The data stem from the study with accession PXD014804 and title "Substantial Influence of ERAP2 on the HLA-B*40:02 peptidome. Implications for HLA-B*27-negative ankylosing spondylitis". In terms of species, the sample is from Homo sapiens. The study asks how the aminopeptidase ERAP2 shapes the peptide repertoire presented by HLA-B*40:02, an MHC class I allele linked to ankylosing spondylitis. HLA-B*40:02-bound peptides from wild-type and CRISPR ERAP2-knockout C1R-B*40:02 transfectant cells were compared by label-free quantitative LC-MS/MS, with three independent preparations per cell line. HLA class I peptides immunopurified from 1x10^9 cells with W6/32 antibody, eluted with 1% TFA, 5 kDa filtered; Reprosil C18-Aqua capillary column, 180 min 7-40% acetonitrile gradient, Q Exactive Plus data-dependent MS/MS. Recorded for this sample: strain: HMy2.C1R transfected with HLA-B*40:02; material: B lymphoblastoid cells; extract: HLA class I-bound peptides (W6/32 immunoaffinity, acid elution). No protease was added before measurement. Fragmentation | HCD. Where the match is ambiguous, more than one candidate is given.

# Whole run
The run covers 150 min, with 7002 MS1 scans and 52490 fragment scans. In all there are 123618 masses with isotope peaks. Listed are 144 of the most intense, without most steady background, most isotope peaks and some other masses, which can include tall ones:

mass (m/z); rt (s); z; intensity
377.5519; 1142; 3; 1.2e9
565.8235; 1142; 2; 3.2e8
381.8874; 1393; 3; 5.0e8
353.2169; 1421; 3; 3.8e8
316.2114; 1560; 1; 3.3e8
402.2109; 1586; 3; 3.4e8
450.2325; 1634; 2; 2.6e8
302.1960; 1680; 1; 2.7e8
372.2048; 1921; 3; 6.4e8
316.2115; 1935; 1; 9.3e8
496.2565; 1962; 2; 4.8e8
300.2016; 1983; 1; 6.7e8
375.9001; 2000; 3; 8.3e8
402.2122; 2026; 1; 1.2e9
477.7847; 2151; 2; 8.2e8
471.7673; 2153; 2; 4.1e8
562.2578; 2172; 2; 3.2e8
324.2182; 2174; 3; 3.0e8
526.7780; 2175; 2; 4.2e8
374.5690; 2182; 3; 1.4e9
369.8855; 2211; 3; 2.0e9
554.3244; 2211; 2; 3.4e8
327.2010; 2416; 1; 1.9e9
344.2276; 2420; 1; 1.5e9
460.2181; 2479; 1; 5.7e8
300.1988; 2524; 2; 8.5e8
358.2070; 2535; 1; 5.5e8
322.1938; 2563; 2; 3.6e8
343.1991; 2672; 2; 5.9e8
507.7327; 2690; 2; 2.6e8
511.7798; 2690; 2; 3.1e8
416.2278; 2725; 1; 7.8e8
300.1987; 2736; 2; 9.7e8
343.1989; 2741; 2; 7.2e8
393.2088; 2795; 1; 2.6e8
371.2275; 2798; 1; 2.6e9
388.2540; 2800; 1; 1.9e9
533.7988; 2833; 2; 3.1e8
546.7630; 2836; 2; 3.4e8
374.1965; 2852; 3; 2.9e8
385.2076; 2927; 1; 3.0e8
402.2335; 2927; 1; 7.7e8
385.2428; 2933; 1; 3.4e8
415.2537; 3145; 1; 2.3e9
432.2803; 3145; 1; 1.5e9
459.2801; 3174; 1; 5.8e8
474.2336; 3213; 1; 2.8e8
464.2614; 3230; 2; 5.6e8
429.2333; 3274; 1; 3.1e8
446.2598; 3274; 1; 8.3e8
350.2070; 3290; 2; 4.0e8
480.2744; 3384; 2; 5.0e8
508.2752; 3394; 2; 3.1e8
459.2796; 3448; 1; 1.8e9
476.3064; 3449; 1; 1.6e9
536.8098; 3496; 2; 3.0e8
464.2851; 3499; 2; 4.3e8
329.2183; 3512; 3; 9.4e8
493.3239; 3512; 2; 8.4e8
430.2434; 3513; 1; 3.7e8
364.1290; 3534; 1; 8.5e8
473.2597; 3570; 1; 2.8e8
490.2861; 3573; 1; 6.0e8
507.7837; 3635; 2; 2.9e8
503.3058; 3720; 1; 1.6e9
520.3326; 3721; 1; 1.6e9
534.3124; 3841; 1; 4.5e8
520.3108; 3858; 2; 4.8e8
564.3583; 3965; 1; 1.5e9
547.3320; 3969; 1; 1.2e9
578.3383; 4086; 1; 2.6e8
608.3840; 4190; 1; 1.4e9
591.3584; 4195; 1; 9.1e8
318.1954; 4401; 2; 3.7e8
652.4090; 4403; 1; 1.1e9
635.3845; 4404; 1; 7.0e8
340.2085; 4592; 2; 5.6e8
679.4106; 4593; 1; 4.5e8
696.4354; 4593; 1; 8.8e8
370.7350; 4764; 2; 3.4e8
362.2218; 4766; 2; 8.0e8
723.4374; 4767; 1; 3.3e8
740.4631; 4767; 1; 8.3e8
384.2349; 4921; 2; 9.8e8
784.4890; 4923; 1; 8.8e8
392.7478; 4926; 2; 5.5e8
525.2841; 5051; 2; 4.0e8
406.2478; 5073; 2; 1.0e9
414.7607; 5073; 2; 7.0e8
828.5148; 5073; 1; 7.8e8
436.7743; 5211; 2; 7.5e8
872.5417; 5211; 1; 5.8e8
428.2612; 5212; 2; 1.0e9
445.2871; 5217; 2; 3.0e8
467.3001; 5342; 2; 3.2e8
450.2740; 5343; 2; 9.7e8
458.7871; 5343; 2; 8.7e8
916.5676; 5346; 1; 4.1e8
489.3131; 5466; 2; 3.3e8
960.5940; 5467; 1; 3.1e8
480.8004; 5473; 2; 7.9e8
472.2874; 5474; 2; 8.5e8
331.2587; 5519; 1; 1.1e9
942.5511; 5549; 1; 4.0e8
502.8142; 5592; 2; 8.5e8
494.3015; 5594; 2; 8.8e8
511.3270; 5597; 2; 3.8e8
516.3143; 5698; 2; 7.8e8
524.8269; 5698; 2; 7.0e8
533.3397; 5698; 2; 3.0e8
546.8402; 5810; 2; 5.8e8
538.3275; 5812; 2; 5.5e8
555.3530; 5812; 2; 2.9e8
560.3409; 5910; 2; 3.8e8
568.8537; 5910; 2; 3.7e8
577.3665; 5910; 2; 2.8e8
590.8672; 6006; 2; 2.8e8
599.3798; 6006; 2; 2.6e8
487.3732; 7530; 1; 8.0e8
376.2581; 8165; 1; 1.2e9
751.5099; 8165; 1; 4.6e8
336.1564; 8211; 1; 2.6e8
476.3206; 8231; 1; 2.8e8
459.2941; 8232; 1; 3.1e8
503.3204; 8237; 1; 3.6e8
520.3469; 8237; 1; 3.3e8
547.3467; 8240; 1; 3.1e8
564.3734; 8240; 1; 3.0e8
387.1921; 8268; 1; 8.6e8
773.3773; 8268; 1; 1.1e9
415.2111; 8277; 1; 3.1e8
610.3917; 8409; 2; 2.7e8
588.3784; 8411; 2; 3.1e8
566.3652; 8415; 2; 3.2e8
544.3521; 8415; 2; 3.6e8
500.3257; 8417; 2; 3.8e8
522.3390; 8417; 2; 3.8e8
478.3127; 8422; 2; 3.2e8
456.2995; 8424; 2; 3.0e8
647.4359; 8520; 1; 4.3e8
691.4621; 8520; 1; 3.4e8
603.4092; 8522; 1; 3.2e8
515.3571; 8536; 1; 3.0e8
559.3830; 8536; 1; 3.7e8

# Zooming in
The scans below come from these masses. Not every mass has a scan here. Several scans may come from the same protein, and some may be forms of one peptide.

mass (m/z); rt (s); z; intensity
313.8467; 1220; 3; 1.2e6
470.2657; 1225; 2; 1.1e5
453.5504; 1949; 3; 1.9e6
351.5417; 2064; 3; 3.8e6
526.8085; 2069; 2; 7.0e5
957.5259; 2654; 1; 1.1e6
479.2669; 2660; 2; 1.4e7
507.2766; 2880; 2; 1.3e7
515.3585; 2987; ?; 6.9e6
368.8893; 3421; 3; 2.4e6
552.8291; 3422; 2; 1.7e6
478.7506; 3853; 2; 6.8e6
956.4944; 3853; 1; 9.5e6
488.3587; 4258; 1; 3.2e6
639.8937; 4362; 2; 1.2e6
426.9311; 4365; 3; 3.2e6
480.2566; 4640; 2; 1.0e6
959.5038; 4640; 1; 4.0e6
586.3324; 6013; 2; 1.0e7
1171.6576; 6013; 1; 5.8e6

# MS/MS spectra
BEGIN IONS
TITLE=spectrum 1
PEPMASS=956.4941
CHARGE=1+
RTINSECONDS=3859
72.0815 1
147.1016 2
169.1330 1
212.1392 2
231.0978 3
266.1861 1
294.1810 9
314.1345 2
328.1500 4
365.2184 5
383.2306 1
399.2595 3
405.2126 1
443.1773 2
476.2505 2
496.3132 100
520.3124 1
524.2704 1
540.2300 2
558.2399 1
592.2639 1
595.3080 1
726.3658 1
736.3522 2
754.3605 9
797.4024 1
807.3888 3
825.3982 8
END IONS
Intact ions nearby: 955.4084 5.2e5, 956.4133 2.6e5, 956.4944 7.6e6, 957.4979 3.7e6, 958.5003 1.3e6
Shortlist: {"TETEPPVAL": "high"}
Source protein: Steroid hormone receptor ERR1 (ESRRA, P11474)
Ions assigned:
- 496.3132: y5
- 294.1810: internal PPV
- 754.3605: b7
- 825.3982: b8
- 365.2184: internal PPVA
- 328.1500: internal TEP
- 399.2595: y4
- 807.3888: b8-H2O
- 231.0978: b2
- 540.2300: b5-H2O
- 736.3522: b7-H2O
- 443.1773: b4-H2O
- 558.2399: b5
- 726.3658: a7
- 72.0815: V immonium
- 797.4024: a8

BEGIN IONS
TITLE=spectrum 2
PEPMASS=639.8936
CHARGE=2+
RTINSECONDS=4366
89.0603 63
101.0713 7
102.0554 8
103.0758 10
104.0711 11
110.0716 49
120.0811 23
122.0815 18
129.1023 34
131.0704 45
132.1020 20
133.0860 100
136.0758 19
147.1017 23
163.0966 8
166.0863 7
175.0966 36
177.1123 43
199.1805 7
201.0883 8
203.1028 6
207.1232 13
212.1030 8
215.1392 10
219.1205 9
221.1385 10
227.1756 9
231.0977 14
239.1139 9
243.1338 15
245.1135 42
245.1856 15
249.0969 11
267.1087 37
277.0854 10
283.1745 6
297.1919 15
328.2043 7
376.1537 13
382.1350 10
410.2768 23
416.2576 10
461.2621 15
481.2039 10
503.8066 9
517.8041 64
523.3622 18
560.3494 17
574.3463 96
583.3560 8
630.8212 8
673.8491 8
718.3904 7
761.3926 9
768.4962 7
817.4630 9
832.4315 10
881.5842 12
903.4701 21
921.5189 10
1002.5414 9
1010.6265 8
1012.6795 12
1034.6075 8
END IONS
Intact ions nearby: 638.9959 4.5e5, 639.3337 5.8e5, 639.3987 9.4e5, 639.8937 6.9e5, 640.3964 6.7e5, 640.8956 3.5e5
Shortlist: {"HEDVKKALLLL": "high"}
Source protein: DNA replication licensing factor MCM7 (MCM7, P33993)
Ions assigned:
- 574.3463: b10++
- 517.8041: b9++
- 110.0716: H immonium
- 267.1087: b2
- 132.1020: y1
- 461.2621: b8++
- 245.1856: y2
- 1012.6795: y9
- 249.0969: b2-H2O
- 481.2039: b4
- 382.1350: b3
- 921.5189: b8
- 227.1756: y2-H2O
- 239.1139: a2
- 1034.6075: b9
- 102.0554: E immonium

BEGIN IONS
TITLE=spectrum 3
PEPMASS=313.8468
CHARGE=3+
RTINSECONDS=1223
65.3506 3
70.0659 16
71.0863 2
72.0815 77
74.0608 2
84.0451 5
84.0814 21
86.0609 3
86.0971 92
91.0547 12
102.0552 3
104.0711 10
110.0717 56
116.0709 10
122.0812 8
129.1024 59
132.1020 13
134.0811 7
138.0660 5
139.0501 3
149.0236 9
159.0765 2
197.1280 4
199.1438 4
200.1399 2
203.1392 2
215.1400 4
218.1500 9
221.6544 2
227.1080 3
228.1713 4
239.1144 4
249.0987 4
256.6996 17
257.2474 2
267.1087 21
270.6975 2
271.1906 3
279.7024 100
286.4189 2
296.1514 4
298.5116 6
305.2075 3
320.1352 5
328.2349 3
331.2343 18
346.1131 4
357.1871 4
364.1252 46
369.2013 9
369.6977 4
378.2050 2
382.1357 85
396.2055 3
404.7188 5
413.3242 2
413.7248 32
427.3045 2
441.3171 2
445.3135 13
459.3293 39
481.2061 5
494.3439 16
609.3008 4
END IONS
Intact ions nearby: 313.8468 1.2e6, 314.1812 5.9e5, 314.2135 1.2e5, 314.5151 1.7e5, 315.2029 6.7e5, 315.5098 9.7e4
Compared with scan 2, the neutral mass is about 339.25 Da lighter. Recurring here: scan 2's b2, b3, b4 and y1. Moved by the same mass, divided by the ion's charge: that scan's b10++ to 404.7188 (b7++ here).
Shortlist: {"HEDVKKAL": "high"}
Source protein: DNA replication licensing factor MCM7 (MCM7, P33993)
Ions assigned:
- 279.7024: y5++
- 86.0971: L/I immonium
- 382.1357: b3
- 72.0815: V immonium
- 110.0717: H immonium
- 364.1252: b3-H2O
- 459.3293: y4
- 84.0814: K-NH3 immonium
- 267.1087: b2
- 331.2343: y3
- 132.1020: y1
- 369.2013: b6++
- 481.2061: b4
- 84.0451: E-H2O immonium
- 404.7188: b7++
- 239.1144: a2
- 249.0987: b2-H2O
- 228.1713: internal VK
- 296.1514: b5-H2O++
- 609.3008: b5
- 271.1906: y5-NH3++
- 396.2055: b7-NH3++
- 328.2349: internal KKA
- 102.0552: E immonium
- 441.3171: y4-H2O
- 200.1399: internal KA
- 203.1392: y2
- 221.6544: y4-NH3++
- 427.3045: internal VKKA

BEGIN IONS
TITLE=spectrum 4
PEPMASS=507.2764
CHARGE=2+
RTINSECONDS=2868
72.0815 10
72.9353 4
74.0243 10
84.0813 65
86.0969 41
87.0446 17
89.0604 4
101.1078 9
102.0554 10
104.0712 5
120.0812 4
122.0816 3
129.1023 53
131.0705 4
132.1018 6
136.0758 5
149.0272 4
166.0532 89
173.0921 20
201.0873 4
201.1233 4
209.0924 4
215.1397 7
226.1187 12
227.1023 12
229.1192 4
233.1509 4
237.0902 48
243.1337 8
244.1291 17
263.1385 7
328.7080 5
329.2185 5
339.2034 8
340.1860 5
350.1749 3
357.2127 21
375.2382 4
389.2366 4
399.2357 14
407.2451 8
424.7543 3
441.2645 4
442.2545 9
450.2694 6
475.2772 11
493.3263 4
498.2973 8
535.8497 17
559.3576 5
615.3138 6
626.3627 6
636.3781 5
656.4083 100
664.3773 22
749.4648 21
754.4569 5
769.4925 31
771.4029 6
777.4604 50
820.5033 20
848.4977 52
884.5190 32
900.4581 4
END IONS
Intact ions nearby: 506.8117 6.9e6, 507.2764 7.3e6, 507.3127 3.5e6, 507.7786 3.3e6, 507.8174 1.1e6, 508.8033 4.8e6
Shortlist: {"LERPPALAM(ox)": "high"}
Source protein: Membrane-associated tyrosine- and threonine-specific cdc2-inhibitory kinase (PKMYT1, Q99640)
Ions assigned:
- 166.0532: y1
- 848.4977: b8
- 777.4604: b7
- 237.0902: y2
- 86.0969: L/I immonium
- 664.3773: b6
- 357.2127: y4-CH4SO
- 749.4648: a7
- 820.5033: a8
- 173.0921: y2-CH4SO
- 399.2357: b3
- 475.2772: p-CH4SO++
- 102.0554: E immonium
- 243.1337: b2
- 215.1397: a2
- 615.3138: y6
- 450.2694: internal PPALA
- 636.3781: a6
- 900.4581: y8
- 389.2366: b7++
- 350.1749: y3
- 424.7543: b8++

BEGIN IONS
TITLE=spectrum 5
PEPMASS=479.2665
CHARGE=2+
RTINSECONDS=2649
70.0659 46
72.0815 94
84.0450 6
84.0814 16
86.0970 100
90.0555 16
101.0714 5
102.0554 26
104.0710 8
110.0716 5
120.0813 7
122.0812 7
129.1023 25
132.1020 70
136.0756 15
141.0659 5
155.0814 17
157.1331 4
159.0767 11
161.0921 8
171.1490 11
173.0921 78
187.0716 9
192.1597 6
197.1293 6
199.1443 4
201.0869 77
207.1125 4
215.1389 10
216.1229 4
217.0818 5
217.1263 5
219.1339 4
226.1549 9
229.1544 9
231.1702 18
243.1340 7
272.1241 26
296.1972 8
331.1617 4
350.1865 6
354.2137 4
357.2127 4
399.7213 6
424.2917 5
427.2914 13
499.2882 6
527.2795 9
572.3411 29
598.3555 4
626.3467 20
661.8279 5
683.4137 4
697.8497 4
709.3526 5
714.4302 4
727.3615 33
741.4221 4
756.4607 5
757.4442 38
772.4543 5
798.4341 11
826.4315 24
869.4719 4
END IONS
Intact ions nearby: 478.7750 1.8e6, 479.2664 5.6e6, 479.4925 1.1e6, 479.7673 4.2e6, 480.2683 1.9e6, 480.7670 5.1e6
Shortlist: {"AESDKPVVI": "high"}
Source protein: Beta/gamma crystallin domain-containing protein 1 (CRYBG1, Q9Y4K1)
Ions assigned:
- 86.0970: L/I immonium
- 72.0815: V immonium
- 173.0921: a2
- 201.0869: b2
- 132.1020: y1
- 70.0659: P immonium
- 757.4442: y7
- 727.3615: b7
- 102.0554: E immonium
- 826.4315: b8
- 231.1702: y2
- 84.0814: K-NH3 immonium
- 427.2914: y4
- 798.4341: a8
- 171.1490: internal VV-CO
- 226.1549: internal KP
- 296.1972: internal PVV
- 197.1293: internal PV
- 84.0450: E-H2O immonium
- 424.2917: internal KPVV
- 709.3526: b7-H2O
- 217.0818: internal ES
- 331.1617: internal SDK
- 199.1443: internal VV

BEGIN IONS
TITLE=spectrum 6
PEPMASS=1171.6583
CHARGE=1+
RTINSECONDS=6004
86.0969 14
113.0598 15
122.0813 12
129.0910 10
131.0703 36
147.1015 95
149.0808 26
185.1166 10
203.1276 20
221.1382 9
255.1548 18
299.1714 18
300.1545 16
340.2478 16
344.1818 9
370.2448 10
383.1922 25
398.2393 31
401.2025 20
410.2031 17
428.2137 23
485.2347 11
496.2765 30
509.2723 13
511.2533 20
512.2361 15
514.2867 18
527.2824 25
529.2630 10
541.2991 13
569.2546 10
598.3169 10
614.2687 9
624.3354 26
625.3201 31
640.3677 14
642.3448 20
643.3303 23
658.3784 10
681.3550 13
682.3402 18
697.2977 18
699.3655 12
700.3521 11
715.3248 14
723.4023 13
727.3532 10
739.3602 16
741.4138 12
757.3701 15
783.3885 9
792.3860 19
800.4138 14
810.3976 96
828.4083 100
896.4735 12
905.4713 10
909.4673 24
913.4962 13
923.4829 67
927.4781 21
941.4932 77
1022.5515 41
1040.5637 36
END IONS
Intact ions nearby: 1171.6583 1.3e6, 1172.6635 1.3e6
Shortlist: {"GELTLEGGALVL": "high"}
Source protein: DNA replication licensing factor MCM7 (MCM7, P33993)
Ions assigned:
- 828.4083: b9
- 810.3976: b9-H2O
- 941.4932: b10
- 923.4829: b10-H2O
- 1022.5515: b11-H2O
- 1040.5637: b11
- 625.3201: b6-H2O
- 643.3303: b6
- 401.2025: b4
- 299.1714: internal GGAL
- 514.2867: b5
- 682.3402: b7-H2O
- 739.3602: b8-H2O
- 300.1545: b3
- 757.3701: b8
- 800.4138: a9
- 86.0969: L/I immonium
- 640.3677: y7-H2O
- 913.4962: a10
- 700.3521: b7
- 658.3784: y7
- 344.1818: internal ELT

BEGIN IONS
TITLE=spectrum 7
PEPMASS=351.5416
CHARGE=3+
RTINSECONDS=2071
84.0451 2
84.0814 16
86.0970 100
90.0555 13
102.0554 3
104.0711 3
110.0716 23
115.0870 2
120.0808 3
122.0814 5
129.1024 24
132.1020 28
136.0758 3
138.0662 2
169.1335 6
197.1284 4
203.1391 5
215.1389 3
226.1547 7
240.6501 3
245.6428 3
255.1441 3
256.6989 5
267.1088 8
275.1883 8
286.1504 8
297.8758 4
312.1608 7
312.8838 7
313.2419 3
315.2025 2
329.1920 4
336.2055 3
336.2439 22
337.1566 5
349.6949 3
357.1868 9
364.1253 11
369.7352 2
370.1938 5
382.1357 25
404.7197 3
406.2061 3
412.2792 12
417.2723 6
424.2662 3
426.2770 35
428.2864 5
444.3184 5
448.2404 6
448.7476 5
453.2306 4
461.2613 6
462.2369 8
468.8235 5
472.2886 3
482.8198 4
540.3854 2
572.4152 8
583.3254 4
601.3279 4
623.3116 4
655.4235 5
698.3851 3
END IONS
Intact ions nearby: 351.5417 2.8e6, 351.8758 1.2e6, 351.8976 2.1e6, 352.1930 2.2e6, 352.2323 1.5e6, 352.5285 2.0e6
Against scan 3, this peptide measures about 113.08 Da heavier. Recurring here: scan 3's b2, b3, b7++ and y1. Shifted by that mass, divided by the ion's charge: scan 3's y3 to 444.3184 (y4 here), y4 to 572.4152 (y5 here), y5++ to 336.2439 (y6++ here).
Shortlist: {"HEDVKKALL": "fairly high", "HEDIKKGIL": "very low"}
Source protein: DNA replication licensing factor MCM7 (MCM7, P33993)
Ions assigned for the first candidate:
- 86.0970: L/I immonium
- 132.1020: y1
- 382.1357: b3
- 110.0716: H immonium
- 336.2439: y6++
- 84.0814: K-NH3 immonium
- 364.1253: b3-H2O
- 572.4152: y5
- 267.1088: b2
- 461.2613: b8++
- 444.3184: y4
- 404.7197: b7++
- 102.0554: E immonium
- 84.0451: E-H2O immonium

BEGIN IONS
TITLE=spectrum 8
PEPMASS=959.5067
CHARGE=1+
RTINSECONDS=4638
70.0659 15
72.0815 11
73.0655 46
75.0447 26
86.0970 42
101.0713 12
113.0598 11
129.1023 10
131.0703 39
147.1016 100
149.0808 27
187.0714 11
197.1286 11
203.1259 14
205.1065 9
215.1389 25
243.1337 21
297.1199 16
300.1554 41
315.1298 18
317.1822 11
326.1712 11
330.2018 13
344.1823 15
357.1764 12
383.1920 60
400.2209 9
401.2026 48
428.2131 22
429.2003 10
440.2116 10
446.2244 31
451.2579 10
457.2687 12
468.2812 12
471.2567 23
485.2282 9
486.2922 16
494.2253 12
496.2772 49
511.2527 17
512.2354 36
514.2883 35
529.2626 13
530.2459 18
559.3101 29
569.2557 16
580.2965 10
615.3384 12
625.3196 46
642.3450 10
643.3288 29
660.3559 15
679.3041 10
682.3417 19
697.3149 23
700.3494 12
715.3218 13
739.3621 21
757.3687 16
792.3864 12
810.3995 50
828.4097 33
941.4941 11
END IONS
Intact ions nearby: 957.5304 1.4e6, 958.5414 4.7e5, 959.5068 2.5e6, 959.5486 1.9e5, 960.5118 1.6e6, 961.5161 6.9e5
Relative to scan 6, this peptide measures about 212.15 Da lighter. Shared peaks include that scan's b3, b4, b5, b6, b7, b8 and b9. Shifted by that mass: scan 6's y7 to 446.2244 (y5 here).
Shortlist: {"GELTLEGGAL": "high"}
Source protein: DNA replication licensing factor MCM7 (MCM7, P33993)
Ions assigned:
- 810.3995: b9-H2O
- 496.2772: b5-H2O
- 401.2026: b4
- 625.3196: b6-H2O
- 86.0970: L/I immonium
- 300.1554: b3
- 514.2883: b5
- 828.4097: b9
- 446.2244: y5
- 643.3288: b6
- 559.3101: y6
- 215.1389: internal LT
- 428.2131: y5-H2O
- 243.1337: internal EL
- 739.3621: b8-H2O
- 682.3417: b7-H2O
- 315.1298: internal EGGA
- 486.2922: a5
- 757.3687: b8
- 344.1823: internal ELT
- 660.3559: y7
- 357.1764: internal LEGG
- 615.3384: a6
- 457.2687: internal ELTL
- 700.3494: b7
- 187.0714: b2
- 197.1286: internal LT-H2O
- 941.4941: p-H2O
- 326.1712: internal ELT-H2O
- 317.1822: y4
- 642.3450: y7-H2O

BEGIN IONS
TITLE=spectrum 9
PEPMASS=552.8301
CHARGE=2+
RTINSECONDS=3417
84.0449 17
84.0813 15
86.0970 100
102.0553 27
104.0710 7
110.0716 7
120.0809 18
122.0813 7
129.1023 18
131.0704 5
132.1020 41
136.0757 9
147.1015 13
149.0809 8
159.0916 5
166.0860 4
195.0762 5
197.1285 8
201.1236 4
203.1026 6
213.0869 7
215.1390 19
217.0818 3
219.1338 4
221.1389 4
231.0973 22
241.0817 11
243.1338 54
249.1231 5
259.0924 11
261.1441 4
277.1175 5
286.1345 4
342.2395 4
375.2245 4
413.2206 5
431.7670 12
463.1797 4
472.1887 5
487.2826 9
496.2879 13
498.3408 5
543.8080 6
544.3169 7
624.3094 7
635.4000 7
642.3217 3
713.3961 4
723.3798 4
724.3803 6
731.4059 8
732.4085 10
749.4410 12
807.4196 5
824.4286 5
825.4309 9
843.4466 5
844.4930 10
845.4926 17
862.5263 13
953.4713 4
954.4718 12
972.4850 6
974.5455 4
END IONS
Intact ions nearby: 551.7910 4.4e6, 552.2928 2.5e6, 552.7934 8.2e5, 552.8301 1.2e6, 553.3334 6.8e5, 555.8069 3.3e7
Shortlist: {"IEINHRPLL": "high"}
Source protein: Outer kinetochore KNL1 complex subunit KNL1 (KNL1, Q8NG31)
Ions assigned:
- 86.0970: L/I immonium
- 243.1338: b2
- 132.1020: y1
- 102.0553: E immonium
- 215.1390: a2
- 84.0449: E-H2O immonium
- 845.4926: y7-NH3
- 496.2879: y8++
- 862.5263: y7
- 749.4410: y6
- 431.7670: y7++
- 732.4085: y6-NH3
- 487.2826: b8++
- 635.4000: y5
- 110.0716: H immonium
- 544.3169: p-NH3++
- 843.4466: b7-NH3
- 498.3408: y4
- 974.5455: y8-NH3
- 375.2245: y6++
- 342.2395: y3

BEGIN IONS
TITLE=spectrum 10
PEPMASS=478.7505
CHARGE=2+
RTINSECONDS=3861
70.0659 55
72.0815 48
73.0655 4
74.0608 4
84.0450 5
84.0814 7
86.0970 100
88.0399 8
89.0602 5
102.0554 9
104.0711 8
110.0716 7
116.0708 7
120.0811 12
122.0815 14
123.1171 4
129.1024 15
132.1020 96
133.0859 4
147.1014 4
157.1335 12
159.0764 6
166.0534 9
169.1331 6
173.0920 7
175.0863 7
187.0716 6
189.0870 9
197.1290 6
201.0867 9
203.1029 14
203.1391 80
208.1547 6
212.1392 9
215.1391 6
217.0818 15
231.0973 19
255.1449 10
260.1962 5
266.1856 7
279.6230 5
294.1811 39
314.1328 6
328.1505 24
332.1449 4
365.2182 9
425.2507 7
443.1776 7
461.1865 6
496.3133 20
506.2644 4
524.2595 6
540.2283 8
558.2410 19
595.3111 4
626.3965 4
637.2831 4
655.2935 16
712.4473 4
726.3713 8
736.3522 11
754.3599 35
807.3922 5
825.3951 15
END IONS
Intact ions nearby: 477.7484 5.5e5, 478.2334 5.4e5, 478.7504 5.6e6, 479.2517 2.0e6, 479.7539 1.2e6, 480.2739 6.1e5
The same neutral mass as scan 1, at another charge and at about the same time. Recurring here: that scan's b2, b5, b7, b8 and y5.
Shortlist: {"TETEPPVAL": "high"}
Source protein: Steroid hormone receptor ERR1 (ESRRA, P11474)
Ions assigned:
- 86.0970: L/I immonium
- 132.1020: y1
- 203.1391: y2
- 70.0659: P immonium
- 72.0815: V immonium
- 294.1811: internal PPV
- 754.3599: b7
- 328.1505: internal TEP
- 496.3133: y5
- 558.2410: b5
- 231.0973: b2
- 655.2935: b6
- 825.3951: b8
- 203.1029: a2
- 736.3522: b7-H2O
- 102.0554: E immonium
- 365.2182: internal PPVA
- 540.2283: b5-H2O
- 726.3713: a7
- 443.1776: b4-H2O
- 169.1331: internal PV-CO
- 314.1328: b3-H2O
- 461.1865: b4
- 197.1290: internal PV
- 807.3922: b8-H2O
- 84.0450: E-H2O immonium
- 637.2831: b6-H2O
- 74.0608: a1
- 332.1449: b3

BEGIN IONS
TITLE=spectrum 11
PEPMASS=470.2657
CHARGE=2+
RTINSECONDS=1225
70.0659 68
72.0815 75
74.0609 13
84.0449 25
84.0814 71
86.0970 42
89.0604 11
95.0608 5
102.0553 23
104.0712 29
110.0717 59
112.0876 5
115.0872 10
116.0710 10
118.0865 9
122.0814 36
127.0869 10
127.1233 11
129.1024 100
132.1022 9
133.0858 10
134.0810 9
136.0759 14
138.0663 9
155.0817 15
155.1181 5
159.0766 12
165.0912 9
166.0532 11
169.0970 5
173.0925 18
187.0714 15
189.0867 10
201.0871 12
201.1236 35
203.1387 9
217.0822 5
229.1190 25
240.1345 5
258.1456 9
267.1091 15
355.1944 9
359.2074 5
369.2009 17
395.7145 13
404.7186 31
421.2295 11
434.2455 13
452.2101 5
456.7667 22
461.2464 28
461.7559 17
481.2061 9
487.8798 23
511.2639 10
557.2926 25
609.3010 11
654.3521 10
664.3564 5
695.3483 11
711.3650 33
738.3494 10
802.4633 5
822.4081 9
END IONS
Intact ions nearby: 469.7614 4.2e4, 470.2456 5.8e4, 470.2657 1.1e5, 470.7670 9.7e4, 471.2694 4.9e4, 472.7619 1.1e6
Same neutral mass as scan 3, in a different charge state and at about the same time. Recurring here: scan 3's b2, b4, b5, b6++, b7++, y1 and y2.
Shortlist: {"HEDVKKAL": "high"}
Source protein: DNA replication licensing factor MCM7 (MCM7, P33993)
Ions assigned:
- 72.0815: V immonium
- 84.0814: K-NH3 immonium
- 110.0717: H immonium
- 86.0970: L/I immonium
- 404.7186: b7++
- 84.0449: E-H2O immonium
- 102.0553: E immonium
- 369.2009: b6++
- 461.7559: p-NH3++
- 267.1091: b2
- 395.7145: b7-H2O++
- 609.3010: b5
- 132.1022: y1
- 481.2061: b4
- 203.1387: y2
- 802.4633: y7

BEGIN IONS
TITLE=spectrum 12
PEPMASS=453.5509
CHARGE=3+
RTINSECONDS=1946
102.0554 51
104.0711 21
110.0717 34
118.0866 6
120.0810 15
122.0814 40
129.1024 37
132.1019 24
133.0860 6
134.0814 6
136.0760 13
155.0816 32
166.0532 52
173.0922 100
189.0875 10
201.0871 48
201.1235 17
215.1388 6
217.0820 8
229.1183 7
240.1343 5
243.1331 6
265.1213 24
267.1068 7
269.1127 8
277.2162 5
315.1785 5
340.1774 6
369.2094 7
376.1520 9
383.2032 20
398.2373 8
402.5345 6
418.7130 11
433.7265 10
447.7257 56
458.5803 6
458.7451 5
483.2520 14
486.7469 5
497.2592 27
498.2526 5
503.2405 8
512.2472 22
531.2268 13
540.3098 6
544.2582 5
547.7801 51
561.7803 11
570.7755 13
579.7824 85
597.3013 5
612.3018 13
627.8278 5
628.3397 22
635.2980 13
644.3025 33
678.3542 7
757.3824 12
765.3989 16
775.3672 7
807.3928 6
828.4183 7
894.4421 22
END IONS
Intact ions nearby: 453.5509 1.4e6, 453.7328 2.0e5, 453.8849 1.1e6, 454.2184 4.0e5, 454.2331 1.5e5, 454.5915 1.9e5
Shortlist: {"AEADRTAIHEVM(ox)": "high"}
Source protein: DNA replication licensing factor MCM7 (MCM7, P33993)
Ions assigned:
- 173.0922: a2
- 579.7824: y10++
- 166.0532: y1
- 547.7801: y10-CH4SO++
- 102.0554: E immonium
- 201.0871: b2
- 110.0717: H immonium
- 644.3025: b6
- 265.1213: y2
- 201.1235: y2-CH4SO
- 483.2520: b9++
- 570.7755: y10-H2O++
- 635.2980: y11-H2O++
- 531.2268: y4
- 376.1520: y3-H2O
- 828.4183: b8
- 486.7469: y8++
- 544.2582: y9++
- 597.3013: b11++

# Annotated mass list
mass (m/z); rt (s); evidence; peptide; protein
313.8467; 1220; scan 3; HEDVKKAL; MCM7
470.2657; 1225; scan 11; HEDVKKAL; MCM7
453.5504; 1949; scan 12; AEADRTAIHEVM(ox); MCM7
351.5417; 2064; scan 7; HEDVKKALL; MCM7
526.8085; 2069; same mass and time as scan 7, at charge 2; HEDVKKALL; MCM7
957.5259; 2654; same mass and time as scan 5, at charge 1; AESDKPVVI; CRYBG1
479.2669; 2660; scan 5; AESDKPVVI; CRYBG1
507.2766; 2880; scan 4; LERPPALAM(ox); PKMYT1
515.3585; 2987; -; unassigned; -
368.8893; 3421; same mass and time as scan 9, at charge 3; IEINHRPLL; KNL1
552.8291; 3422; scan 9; IEINHRPLL; KNL1
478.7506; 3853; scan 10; TETEPPVAL; ESRRA
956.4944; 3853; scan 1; TETEPPVAL; ESRRA
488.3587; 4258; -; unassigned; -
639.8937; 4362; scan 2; HEDVKKALLLL; MCM7
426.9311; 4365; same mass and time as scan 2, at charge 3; HEDVKKALLLL; MCM7
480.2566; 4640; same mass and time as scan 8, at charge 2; GELTLEGGAL; MCM7
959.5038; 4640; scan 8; GELTLEGGAL; MCM7
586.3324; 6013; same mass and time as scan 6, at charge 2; GELTLEGGALVL; MCM7
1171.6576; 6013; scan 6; GELTLEGGALVL; MCM7

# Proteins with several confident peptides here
- Scans 2, 3, 6, 7, 8, 11 and 12: 6 peptides of DNA replication licensing factor MCM7 (MCM7, P33993). These scans cover residues 347-357, 425-436 and 451-462 of its 719 residues.